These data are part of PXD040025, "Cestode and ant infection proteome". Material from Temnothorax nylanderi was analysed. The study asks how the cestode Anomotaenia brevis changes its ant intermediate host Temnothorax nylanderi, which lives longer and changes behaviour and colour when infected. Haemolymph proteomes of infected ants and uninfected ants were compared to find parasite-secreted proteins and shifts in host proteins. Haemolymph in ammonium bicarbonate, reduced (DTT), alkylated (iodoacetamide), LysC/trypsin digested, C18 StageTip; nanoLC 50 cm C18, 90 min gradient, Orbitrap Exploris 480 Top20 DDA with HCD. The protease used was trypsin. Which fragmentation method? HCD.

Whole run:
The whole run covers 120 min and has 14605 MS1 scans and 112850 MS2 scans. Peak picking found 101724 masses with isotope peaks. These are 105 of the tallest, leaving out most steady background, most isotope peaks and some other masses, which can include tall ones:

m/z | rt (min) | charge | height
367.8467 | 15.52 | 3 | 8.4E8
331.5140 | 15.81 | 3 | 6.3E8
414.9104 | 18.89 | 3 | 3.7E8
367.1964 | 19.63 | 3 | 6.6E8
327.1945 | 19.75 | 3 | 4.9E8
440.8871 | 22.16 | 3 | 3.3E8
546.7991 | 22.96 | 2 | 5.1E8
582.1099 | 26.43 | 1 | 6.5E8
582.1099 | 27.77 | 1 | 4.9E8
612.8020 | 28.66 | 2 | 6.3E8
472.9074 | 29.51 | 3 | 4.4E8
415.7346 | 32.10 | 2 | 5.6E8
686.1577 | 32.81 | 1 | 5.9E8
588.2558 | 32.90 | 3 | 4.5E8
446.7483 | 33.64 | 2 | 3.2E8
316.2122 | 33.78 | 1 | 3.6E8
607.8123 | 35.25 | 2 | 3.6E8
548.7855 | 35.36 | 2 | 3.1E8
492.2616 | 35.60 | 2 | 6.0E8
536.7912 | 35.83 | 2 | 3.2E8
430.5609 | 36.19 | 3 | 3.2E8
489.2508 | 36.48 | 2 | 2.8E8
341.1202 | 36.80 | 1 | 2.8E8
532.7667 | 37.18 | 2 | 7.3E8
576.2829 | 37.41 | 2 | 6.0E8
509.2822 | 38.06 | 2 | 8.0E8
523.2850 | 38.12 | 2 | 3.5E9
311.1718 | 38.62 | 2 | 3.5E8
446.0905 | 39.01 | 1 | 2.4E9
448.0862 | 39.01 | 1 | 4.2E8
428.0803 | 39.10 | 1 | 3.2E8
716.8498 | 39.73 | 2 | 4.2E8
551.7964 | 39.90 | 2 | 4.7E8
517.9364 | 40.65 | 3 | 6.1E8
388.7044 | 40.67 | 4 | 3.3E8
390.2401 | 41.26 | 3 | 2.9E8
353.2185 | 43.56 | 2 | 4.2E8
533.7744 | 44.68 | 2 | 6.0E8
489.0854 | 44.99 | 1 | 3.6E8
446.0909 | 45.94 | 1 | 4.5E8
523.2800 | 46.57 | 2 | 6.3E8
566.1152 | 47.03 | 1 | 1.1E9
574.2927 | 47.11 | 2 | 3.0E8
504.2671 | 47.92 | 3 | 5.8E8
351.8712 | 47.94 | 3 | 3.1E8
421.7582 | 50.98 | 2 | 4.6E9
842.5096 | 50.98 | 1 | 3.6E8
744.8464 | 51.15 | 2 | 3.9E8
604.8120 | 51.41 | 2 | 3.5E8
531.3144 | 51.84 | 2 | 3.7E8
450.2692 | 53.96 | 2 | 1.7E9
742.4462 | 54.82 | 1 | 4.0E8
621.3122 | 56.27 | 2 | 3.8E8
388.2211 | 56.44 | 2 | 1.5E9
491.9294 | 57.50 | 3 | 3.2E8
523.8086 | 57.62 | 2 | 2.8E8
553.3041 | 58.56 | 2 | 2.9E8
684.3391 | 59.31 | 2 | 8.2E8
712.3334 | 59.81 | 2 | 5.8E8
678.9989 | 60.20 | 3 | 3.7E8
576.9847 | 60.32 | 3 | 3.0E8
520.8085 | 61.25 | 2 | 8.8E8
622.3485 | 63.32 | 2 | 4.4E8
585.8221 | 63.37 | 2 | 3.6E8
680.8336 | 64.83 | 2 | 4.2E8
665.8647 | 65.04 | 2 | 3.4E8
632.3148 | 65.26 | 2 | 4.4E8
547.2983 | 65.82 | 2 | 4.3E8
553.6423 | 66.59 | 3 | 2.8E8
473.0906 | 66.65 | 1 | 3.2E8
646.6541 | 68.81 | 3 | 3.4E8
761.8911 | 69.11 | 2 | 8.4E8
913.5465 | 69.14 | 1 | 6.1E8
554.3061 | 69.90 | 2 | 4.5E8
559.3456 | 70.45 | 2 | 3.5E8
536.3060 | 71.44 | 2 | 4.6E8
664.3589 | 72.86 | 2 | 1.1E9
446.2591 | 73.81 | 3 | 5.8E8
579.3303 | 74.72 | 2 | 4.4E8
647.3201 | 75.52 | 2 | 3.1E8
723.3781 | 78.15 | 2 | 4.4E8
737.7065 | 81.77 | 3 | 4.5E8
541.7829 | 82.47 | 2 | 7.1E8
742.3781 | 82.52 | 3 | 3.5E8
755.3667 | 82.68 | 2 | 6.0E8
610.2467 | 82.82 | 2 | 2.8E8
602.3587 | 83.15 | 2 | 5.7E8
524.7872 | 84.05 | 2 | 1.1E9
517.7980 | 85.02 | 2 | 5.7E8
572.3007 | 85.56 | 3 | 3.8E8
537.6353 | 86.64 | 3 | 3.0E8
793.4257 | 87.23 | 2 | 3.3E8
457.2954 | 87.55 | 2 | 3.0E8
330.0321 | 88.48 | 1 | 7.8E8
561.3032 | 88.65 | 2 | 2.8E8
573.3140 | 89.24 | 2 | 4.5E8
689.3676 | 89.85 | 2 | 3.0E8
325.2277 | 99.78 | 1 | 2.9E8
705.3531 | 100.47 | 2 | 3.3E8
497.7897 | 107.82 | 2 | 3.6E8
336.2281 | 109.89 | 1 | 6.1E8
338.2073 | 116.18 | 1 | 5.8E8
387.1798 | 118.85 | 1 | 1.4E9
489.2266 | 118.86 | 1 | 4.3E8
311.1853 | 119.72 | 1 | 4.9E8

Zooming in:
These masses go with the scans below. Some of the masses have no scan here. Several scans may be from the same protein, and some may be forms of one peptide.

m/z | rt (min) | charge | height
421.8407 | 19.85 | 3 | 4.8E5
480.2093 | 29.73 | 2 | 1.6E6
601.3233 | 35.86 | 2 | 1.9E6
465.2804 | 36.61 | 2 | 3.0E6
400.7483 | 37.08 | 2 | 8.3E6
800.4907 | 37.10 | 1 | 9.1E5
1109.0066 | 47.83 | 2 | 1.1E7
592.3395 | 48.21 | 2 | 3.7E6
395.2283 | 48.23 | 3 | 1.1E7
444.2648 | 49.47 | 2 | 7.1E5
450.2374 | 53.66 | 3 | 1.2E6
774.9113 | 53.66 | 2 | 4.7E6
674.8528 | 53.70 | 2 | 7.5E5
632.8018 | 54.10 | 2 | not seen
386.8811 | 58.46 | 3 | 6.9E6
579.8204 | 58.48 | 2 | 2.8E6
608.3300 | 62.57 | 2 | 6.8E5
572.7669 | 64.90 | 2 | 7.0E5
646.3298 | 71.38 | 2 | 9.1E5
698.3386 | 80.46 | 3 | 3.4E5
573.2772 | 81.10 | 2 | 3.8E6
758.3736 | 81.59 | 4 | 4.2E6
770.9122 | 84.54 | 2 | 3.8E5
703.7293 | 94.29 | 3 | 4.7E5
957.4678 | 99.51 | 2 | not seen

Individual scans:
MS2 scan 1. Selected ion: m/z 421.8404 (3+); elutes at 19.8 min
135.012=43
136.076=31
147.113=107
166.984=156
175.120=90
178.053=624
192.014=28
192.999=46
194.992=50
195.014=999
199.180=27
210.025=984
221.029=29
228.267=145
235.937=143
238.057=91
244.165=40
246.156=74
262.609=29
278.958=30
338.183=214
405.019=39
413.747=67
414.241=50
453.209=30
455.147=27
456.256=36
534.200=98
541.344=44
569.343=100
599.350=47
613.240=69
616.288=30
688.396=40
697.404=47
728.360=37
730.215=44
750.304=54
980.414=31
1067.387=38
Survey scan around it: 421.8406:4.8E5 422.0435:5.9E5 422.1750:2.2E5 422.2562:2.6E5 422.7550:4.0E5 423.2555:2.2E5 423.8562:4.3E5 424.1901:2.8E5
First choice: VPSDDHC[Carbamidomethyl]DYR
Est. probability: 0.90
Matched peaks:
  175.12 y1
  338.18 y2
  453.21 y3
  613.24 y4
  750.30 y5
  1067.39 y8
  534.20 y8++
  136.08 immonium Y

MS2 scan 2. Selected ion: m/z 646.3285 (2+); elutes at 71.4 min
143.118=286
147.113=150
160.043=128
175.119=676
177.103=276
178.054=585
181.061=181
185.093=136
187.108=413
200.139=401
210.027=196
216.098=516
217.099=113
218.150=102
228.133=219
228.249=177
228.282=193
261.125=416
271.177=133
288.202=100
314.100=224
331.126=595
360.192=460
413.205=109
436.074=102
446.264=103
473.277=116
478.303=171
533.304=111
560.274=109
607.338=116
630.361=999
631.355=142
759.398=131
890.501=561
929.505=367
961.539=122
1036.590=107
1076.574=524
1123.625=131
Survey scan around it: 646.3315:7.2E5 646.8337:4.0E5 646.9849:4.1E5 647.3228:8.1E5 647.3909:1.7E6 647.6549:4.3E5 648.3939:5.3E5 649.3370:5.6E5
First choice: SQDAPSVEFLAK
Est. probability: 0.99
Matched peaks:
  147.11 y1
  218.15 y2
  478.30 y4
  890.50 y8
  961.54 y9
  1076.57 y10
  216.10 b2
  331.13 b3
  200.14 y2-H2O
  314.10 b3-NH3
  413.21 int. PSVE
  560.27 int. PSVEF
  217.10 b2 13C
Further peaks fit a co-eluting peptide: NPNNADVHFGLEPSASIR, 3+, precursor 646.66. Ions: y1 175.12, y2 288.20, y5 533.30, y6 630.36, y7 759.40, y9 929.51

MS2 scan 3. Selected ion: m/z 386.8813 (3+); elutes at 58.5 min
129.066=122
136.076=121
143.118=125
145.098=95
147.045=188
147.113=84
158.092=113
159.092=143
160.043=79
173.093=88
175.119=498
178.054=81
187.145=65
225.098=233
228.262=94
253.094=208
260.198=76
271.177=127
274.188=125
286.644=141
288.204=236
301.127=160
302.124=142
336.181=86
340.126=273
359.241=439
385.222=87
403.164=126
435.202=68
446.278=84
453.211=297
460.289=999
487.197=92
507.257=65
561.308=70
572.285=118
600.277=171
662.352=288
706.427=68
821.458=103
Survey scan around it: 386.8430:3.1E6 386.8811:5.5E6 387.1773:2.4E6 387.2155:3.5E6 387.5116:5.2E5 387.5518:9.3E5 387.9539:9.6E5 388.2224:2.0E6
First choice: ISHDFVTALR
Est. probability: 0.99
Matched peaks:
  175.12 y1
  288.20 y2
  359.24 y3
  460.29 y4
  706.43 y6
  821.46 y7
  453.21 b4
  600.28 b5
  158.09 y1-NH3
  271.18 y2-NH3
  435.20 b4-H2O
  572.29 a5
  145.10 int. TA-CO
  173.09 int. TA
  225.10 int. SH
  253.09 int. HD
  340.13 int. SHD
  487.20 int. SHDF

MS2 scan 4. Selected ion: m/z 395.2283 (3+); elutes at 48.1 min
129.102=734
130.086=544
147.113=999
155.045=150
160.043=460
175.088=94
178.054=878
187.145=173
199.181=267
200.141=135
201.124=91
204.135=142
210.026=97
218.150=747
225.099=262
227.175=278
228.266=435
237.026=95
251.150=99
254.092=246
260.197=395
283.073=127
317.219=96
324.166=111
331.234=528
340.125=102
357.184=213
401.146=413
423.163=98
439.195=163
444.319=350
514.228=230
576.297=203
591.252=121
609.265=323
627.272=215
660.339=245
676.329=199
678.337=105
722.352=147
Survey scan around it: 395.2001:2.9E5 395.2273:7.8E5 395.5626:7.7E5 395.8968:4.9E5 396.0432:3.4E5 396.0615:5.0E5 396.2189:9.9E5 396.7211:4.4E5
First choice: VSHDTSLLLAK
Est. probability: 0.99
Matched peaks:
  147.11 y1
  218.15 y2
  331.23 y3
  444.32 y4
  324.17 b3
  439.20 b4
  627.27 b6
  129.10 y1-H2O
  130.09 y1-NH3
  200.14 y2-H2O
  201.12 y2-NH3
  609.27 b6-H2O
  722.35 b7-H2O
  340.13 int. SHD

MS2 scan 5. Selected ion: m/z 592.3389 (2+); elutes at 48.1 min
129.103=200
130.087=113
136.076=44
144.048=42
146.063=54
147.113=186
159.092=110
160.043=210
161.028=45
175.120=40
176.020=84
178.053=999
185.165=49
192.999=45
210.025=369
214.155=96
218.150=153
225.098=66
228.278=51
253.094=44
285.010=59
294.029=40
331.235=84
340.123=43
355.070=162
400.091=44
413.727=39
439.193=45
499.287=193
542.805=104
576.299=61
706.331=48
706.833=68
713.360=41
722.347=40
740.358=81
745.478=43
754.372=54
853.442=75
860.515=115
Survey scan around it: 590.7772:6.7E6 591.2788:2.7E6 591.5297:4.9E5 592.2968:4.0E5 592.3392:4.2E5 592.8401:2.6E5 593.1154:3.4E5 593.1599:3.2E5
The same neutral mass as scan 4, in a different charge state and at about the same time. Recurring here: that scan's b4, y1, y2 and y3.
First choice: VSHDTSLLLAK
Est. probability: 0.99
Matched peaks:
  147.11 y1
  218.15 y2
  331.24 y3
  745.48 y7
  860.52 y8
  499.29 y9++
  542.81 y10++
  439.19 b4
  740.36 b7
  853.44 b8
  129.10 y1-H2O
  130.09 y1-NH3
  722.35 b7-H2O
  340.12 int. SHD

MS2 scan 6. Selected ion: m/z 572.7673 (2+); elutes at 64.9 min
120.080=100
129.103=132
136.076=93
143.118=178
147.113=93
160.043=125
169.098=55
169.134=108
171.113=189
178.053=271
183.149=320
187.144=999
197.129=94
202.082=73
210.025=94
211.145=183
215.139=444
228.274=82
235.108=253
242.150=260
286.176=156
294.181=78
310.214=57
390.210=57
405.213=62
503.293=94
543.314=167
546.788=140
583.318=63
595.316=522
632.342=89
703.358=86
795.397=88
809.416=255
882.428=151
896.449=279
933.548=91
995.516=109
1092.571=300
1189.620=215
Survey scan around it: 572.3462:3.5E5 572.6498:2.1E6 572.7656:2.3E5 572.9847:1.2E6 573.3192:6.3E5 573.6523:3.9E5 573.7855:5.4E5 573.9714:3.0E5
First choice: DFSYELTNR
Est. probability: 0.90
Matched peaks:
  390.21 y3
  503.29 y4
  632.34 y5
  795.40 y6
  882.43 y7
  235.11 a2
  120.08 immonium F
  136.08 immonium Y

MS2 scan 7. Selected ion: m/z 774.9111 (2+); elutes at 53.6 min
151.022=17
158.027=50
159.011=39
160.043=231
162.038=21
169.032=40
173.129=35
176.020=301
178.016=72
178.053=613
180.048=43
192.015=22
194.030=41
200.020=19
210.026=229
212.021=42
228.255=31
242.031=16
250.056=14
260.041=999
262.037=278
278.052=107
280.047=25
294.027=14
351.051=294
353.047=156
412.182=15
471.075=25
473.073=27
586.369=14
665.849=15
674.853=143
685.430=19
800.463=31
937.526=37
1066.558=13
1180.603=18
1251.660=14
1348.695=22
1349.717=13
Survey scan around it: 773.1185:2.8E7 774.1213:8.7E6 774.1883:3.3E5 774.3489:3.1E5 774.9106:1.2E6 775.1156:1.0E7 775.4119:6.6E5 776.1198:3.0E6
First choice: SLPVNEHDAVAVAAR
Est. probability: 0.45
Other possibilities: SIPARGKLM[Oxidation]SMWR 0.15; something unlisted 0.40
Another sequence also explains some of the peaks.
Matched peaks for the first candidate:
  586.37 y6
  1251.66 y12
  1348.70 y13
  674.85 y13++
  665.85 y13-H2O++
  173.13 a2

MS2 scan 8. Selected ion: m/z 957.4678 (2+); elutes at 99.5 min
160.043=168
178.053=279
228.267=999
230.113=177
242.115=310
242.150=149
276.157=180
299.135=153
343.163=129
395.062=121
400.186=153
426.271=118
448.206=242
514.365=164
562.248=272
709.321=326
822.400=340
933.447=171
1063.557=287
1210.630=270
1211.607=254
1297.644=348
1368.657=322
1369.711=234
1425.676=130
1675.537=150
First choice: GTTGTQASFLQLFNGDEK
Est. probability: 0.99
Matched peaks:
  276.16 y2
  448.21 y4
  562.25 y5
  709.32 y6
  822.40 y7
  1063.56 y9
  1210.63 y10
  1297.64 y11
  933.45 y8-NH3
  242.12 b3-H2O
  299.14 b4-H2O
  400.19 b5-H2O
  230.11 int. TQ
  242.15 int. LQ

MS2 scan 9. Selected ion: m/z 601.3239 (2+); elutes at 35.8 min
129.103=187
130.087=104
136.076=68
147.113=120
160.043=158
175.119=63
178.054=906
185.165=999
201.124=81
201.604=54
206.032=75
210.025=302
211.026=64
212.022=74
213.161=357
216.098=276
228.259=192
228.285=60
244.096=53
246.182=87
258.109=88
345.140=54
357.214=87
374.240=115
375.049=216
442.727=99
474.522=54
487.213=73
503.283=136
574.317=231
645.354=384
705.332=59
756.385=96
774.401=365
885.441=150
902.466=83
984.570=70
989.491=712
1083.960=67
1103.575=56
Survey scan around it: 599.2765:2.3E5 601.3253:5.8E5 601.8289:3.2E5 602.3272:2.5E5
First choice: VLSQEAAEQVK
Est. probability: 0.99
Matched peaks:
  147.11 y1
  246.18 y2
  374.24 y3
  503.28 y4
  574.32 y5
  645.35 y6
  774.40 y7
  902.47 y8
  989.49 y9
  213.16 b2
  129.10 y1-H2O
  130.09 y1-NH3
  357.21 y3-NH3
  756.39 y7-H2O
  885.44 y8-NH3
  442.73 y8-H2O++
  185.17 a2
  201.12 int. LS
  216.10 int. SQ
  258.11 int. QE
  345.14 int. SQE

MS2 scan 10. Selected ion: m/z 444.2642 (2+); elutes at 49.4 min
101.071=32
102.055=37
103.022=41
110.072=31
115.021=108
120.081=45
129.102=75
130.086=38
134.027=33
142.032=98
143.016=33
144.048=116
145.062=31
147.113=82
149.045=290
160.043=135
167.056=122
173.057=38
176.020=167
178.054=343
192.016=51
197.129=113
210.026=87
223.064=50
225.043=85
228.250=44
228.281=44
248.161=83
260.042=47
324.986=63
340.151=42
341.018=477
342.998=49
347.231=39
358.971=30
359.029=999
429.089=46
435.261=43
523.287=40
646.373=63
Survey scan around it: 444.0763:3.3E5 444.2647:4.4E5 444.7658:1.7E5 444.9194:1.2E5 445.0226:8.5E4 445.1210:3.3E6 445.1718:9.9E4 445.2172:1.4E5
First choice: QLDALVTK
Est. probability: 0.75
Other possibilities: something unlisted 0.25
Matched peaks:
  147.11 y1
  248.16 y2
  347.23 y3
  646.37 y6
  129.10 y1-H2O
  130.09 y1-NH3
  340.15 b3-NH3
  523.29 b5-H2O
  101.07 a1
  435.26 p-H2O++

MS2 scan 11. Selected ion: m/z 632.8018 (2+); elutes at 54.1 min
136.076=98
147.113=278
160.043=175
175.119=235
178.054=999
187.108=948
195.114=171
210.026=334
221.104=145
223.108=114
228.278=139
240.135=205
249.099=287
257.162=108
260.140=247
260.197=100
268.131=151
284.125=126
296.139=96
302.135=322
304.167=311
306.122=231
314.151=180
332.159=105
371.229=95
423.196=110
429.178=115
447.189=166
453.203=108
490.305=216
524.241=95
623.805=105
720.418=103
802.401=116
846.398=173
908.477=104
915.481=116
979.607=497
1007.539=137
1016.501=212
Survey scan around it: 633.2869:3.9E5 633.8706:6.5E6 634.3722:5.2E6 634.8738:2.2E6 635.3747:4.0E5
First choice: [Gln->pyro-Glu]-QHGLDNDLVDR
Est. probability: 0.90
Matched peaks:
  175.12 y1
  846.40 y7
  1016.50 y9
  249.10 b2
  306.12 b3
  221.10 a2

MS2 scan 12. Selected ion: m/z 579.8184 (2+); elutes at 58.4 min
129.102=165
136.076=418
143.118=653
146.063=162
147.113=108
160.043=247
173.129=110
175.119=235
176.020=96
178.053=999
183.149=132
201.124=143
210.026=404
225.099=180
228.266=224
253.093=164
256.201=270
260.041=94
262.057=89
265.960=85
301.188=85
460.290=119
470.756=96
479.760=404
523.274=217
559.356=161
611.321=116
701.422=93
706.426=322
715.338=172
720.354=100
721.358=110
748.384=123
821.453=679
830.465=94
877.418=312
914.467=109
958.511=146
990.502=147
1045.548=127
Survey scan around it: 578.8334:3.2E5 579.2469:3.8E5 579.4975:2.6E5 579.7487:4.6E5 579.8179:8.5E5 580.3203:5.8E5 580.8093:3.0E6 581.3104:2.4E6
Same neutral mass as scan 3, in a different charge state and at about the same time. The peaks in common include that scan's y1, y4, y6 and y7.
First choice: ISHDFVTALR
Est. probability: 0.99
Matched peaks:
  175.12 y1
  460.29 y4
  559.36 y5
  706.43 y6
  821.45 y7
  958.51 y8
  479.76 y8++
  1045.55 y9
  523.27 y9++
  201.12 b2
  470.76 y8-H2O++
  173.13 a2

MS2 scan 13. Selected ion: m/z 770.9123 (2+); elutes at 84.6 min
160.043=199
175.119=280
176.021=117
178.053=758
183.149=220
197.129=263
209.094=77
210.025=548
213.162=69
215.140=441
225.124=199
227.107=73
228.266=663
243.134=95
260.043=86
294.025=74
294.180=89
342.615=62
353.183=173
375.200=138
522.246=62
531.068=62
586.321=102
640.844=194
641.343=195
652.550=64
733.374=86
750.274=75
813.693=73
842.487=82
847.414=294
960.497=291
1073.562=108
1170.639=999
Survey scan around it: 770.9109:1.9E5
First choice: EIQPILNC[Carbamidomethyl]VVAER
Est. probability: 0.99
Matched peaks:
  175.12 y1
  375.20 y3
  733.37 y6
  847.41 y7
  960.50 y8
  1170.64 y10
  243.13 b2
  640.84 y11-H2O++
  641.34 y11-NH3++
  225.12 b2-H2O
  353.18 b3-H2O
  215.14 a2

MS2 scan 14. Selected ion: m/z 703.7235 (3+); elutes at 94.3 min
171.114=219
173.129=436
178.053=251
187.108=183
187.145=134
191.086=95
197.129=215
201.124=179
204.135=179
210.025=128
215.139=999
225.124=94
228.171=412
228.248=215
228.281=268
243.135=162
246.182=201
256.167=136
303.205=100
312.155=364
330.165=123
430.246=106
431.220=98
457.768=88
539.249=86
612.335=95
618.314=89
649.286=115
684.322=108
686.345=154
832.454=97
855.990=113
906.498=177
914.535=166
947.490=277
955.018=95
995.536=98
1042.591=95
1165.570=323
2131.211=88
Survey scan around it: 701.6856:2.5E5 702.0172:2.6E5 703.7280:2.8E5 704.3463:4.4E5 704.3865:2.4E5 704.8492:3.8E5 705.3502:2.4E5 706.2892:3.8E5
First choice: SLPTLGFTHLQPAQLTTVGK
Est. probability: 0.90
Matched peaks:
  204.14 y2
  303.21 y3
  914.54 y9
  457.77 y9++
  1042.59 y10
  855.99 y16++
  906.50 y17++
  955.02 y18++
  201.12 b2
  187.11 y2-NH3
  173.13 a2
  612.34 int. PAQLTT

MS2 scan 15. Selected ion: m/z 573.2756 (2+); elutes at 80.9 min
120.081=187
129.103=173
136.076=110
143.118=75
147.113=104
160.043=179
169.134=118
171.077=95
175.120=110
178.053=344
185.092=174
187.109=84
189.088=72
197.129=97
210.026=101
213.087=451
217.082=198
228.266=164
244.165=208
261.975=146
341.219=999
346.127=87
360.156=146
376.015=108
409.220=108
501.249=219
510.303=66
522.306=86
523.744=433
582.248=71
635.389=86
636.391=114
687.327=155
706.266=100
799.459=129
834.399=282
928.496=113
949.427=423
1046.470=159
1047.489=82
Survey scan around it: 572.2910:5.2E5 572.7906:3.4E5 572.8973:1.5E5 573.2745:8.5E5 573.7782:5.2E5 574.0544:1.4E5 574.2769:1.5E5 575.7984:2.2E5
First choice: VPDFWC[Carbamidomethyl]PPK
Est. probability: 0.99
Matched peaks:
  147.11 y1
  244.17 y2
  341.22 y3
  501.25 y4
  687.33 y5
  834.40 y6
  949.43 y7
  1046.47 y8
  523.74 y8++
  197.13 b2
  129.10 y1-H2O
  169.13 a2
  185.09 int. PD-CO
  213.09 int. PD
  360.16 int. PDF
  706.27 int. PDFWC[Carbamidomethyl]
  120.08 immonium F
Further peaks fit a co-eluting peptide: TDEYLIFSR, 2+, precursor 572.29. Ions: y1 175.12, b2 217.08, b3 346.13, y3 409.22, y4 522.31, y5 635.39

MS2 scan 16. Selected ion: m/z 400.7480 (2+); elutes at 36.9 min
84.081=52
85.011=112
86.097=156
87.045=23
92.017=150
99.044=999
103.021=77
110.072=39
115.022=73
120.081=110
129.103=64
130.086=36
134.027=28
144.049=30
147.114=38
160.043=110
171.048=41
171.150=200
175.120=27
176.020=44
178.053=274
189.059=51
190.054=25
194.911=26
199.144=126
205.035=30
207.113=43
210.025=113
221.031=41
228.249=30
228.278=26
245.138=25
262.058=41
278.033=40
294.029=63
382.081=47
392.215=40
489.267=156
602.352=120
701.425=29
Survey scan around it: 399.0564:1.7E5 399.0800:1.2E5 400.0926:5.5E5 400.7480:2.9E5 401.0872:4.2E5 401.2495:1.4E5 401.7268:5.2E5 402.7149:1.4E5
First choice: VVLPSGTK
Est. probability: 0.99
Matched peaks:
  147.11 y1
  392.22 y4
  489.27 y5
  245.14 y5++
  602.35 y6
  701.43 y7
  199.14 b2
  129.10 y1-H2O
  130.09 y1-NH3
  171.15 a2
  84.08 immonium K-NH3
  86.10 immonium L/I

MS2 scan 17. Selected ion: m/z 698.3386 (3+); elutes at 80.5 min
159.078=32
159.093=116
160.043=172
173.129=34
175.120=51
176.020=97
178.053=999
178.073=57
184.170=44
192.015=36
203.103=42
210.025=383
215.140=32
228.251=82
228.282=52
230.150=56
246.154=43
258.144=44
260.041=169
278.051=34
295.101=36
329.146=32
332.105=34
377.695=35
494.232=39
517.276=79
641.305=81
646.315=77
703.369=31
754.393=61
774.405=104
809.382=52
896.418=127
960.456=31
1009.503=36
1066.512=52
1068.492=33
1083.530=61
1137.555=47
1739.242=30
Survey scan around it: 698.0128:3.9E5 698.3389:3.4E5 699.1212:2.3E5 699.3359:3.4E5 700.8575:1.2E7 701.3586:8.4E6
First choice: HEINFINSAGLSYEAAEAR with an M+1 precursor
Est. probability: 0.60
Other possibilities: HEINFIN[Deamidated]SAGLSYEAAEAR 0.30
Either deamidation, or the instrument picked a heavier isotope.
Matched peaks for the first candidate:
  175.12 y1
  246.15 y2
  517.28 y5
  646.32 y6
  809.38 y7
  896.42 y8
  1009.50 y9
  1066.51 y10
  1137.56 y11
  494.23 b4
  641.31 b5
  754.39 b6
  377.70 b6++
  1083.53 b10
  258.14 int. GLS

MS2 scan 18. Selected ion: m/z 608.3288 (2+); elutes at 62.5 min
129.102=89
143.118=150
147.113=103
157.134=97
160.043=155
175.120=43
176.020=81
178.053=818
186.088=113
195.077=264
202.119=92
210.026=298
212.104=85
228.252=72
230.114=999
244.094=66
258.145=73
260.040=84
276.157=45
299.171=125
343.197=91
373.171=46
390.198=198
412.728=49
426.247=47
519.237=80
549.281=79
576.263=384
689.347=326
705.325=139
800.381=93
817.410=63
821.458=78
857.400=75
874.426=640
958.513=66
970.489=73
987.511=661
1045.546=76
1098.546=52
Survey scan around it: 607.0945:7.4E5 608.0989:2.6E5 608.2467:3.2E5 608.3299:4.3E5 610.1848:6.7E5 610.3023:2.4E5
First choice: [Carbamidomethyl]-ISHDFVTALR
Est. probability: 0.25
Other possibilities: something unlisted 0.75
Matched peaks:
  175.12 y1
  821.46 y7
  958.51 y8
  1045.55 y9
  258.15 b2
  143.12 a1

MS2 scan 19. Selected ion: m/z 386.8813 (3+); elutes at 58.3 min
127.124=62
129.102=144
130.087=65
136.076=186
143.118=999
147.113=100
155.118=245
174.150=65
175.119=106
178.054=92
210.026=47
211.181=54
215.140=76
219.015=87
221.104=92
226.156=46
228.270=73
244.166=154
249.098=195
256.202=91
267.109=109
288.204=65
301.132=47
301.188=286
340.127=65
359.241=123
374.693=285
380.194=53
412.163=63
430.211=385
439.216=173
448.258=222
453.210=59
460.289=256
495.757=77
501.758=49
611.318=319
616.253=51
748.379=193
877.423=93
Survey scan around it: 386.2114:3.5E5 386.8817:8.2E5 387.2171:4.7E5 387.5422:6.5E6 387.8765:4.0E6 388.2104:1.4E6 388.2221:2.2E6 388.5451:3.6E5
Same precursor as scan 3 and at about the same time. Recurring here: scan 3's b4, y1, y2, y3 and y4.
First choice: ISHDFVTALR
Est. probability: 0.90
Matched peaks:
  175.12 y1
  288.20 y2
  359.24 y3
  460.29 y4
  453.21 b4

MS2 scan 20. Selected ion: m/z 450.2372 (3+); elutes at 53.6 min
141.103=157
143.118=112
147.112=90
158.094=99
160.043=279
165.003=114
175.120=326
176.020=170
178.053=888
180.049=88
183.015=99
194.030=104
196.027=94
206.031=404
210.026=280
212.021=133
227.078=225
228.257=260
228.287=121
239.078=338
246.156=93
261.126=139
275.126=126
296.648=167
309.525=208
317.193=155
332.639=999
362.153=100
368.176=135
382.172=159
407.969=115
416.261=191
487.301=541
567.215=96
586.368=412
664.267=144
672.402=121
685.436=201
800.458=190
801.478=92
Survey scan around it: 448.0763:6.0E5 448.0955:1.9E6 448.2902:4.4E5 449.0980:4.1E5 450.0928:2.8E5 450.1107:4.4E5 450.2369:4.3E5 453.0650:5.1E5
First choice: PVNEHDAVAVAAR
Est. probability: 0.99
Matched peaks:
  175.12 y1
  246.16 y2
  317.19 y3
  416.26 y4
  487.30 y5
  586.37 y6
  382.17 b7++
  158.09 y1-NH3

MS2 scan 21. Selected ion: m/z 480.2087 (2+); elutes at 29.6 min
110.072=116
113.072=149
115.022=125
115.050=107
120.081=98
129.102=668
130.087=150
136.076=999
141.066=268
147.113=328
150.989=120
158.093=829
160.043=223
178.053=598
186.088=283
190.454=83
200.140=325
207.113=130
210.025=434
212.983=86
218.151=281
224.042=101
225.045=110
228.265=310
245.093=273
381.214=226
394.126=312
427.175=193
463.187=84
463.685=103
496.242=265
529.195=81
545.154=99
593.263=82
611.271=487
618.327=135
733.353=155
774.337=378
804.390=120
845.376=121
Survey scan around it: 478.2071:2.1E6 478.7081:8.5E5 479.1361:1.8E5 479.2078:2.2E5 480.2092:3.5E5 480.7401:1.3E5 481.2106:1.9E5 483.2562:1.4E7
First choice: NAYDDYAK
Est. probability: 0.99
Matched peaks:
  147.11 y1
  218.15 y2
  381.21 y3
  496.24 y4
  611.27 y5
  774.34 y6
  845.38 y7
  186.09 b2
  129.10 y1-H2O
  130.09 y1-NH3
  200.14 y2-H2O
  593.26 y5-H2O
  158.09 a2
  394.13 int. YDD
  136.08 immonium Y

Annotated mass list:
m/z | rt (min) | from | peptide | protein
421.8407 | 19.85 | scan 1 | VPSDDHC[Carbamidomethyl]DYR | Adenylosuccinate lyase (A0A4S2KQV8)
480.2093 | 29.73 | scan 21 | NAYDDYAK | Trans-1,2-dihydrobenzene-1,2-diol dehydrogenase (A0A6J1QH00)
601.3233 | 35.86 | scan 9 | VLSQEAAEQVK | Adenylosuccinate lyase (A0A4S2KQV8)
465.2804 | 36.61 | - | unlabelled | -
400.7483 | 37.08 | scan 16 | VVLPSGTK | Trans-1,2-dihydrobenzene-1,2-diol dehydrogenase (A0A6J1QH00)
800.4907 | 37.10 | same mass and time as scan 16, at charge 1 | VVLPSGTK | Trans-1,2-dihydrobenzene-1,2-diol dehydrogenase (A0A6J1QH00)
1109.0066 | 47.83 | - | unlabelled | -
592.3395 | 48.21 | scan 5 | VSHDTSLLLAK | Trans-1,2-dihydrobenzene-1,2-diol dehydrogenase (A0A6J1QH00)
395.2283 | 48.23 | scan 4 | VSHDTSLLLAK | Trans-1,2-dihydrobenzene-1,2-diol dehydrogenase (A0A6J1QH00)
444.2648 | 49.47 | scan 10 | QLDALVTK (uncertain) | Adenylosuccinate lyase (A0A4S2KQV8), if the peptide is right
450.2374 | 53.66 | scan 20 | PVNEHDAVAVAAR | Trans-1,2-dihydrobenzene-1,2-diol dehydrogenase (A0A6J1QH00)
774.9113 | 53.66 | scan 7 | SLPVNEHDAVAVAAR (only a guess) | Trans-1,2-dihydrobenzene-1,2-diol dehydrogenase (A0A6J1QH00), if the peptide is right
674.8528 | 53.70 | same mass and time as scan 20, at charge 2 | PVNEHDAVAVAAR | Trans-1,2-dihydrobenzene-1,2-diol dehydrogenase (A0A6J1QH00)
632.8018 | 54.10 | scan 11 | [Gln->pyro-Glu]-QHGLDNDLVDR | Adenylosuccinate lyase (A0A4S2KQV8)
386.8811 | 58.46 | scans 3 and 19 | ISHDFVTALR | Trans-1,2-dihydrobenzene-1,2-diol dehydrogenase (A0A6J1QH00)
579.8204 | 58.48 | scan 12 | ISHDFVTALR | Trans-1,2-dihydrobenzene-1,2-diol dehydrogenase (A0A6J1QH00)
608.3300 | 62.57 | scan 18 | [Carbamidomethyl]-ISHDFVTALR (only a guess) | Trans-1,2-dihydrobenzene-1,2-diol dehydrogenase (A0A6J1QH00), if the peptide is right
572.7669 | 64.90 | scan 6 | DFSYELTNR | Fatty-acid amide hydrolase 2-B (A0A6J1R303)
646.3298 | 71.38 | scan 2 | SQDAPSVEFLAK | Fatty-acid amide hydrolase 2-B (A0A6J1R303)
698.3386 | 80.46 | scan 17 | HEINFINSAGLSYEAAEAR with an M+1 precursor (uncertain) | Trans-1,2-dihydrobenzene-1,2-diol dehydrogenase (A0A6J1QH00)
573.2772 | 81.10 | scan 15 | VPDFWC[Carbamidomethyl]PPK | Trans-1,2-dihydrobenzene-1,2-diol dehydrogenase (A0A6J1QH00)
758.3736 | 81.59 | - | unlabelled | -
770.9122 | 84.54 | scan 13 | EIQPILNC[Carbamidomethyl]VVAER | Fatty-acid amide hydrolase 2-B (A0A6J1R303)
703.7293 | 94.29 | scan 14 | SLPTLGFTHLQPAQLTTVGK | Adenylosuccinate lyase (A0A4S2KQV8)
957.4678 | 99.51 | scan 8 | GTTGTQASFLQLFNGDEK | Adenylosuccinate lyase (A0A4S2KQV8)

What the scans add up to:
- Scans 1, 8, 9, 11 and 14: 5 peptides of Adenylosuccinate lyase (DBV15_02103, A0A4S2KQV8, Temnothorax longispinosus). These scans cover residues 308-317, 454-473, 503-520 and 708-729 of its 787 residues. Scan 10 may belong here too.
- Scans 2, 6 and 13: 3 peptides of Fatty-acid amide hydrolase 2-B (LOC112464598, A0A6J1R303, Temnothorax curvispinosus). These scans cover residues 84-96, 113-124 and 377-385 of its 535 residues.
- Scans 3, 4, 5, 12, 15, 16, 17, 19, 20 and 21: 7 peptides of Trans-1,2-dihydrobenzene-1,2-diol dehydrogenase (LOC112459830, A0A6J1QH00, Temnothorax curvispinosus). These scans cover residues 14-23, 26-38, 54-61, 250-266, 275-293 and 306-316 of its 332 residues. Scans 7 and 18 may belong here too.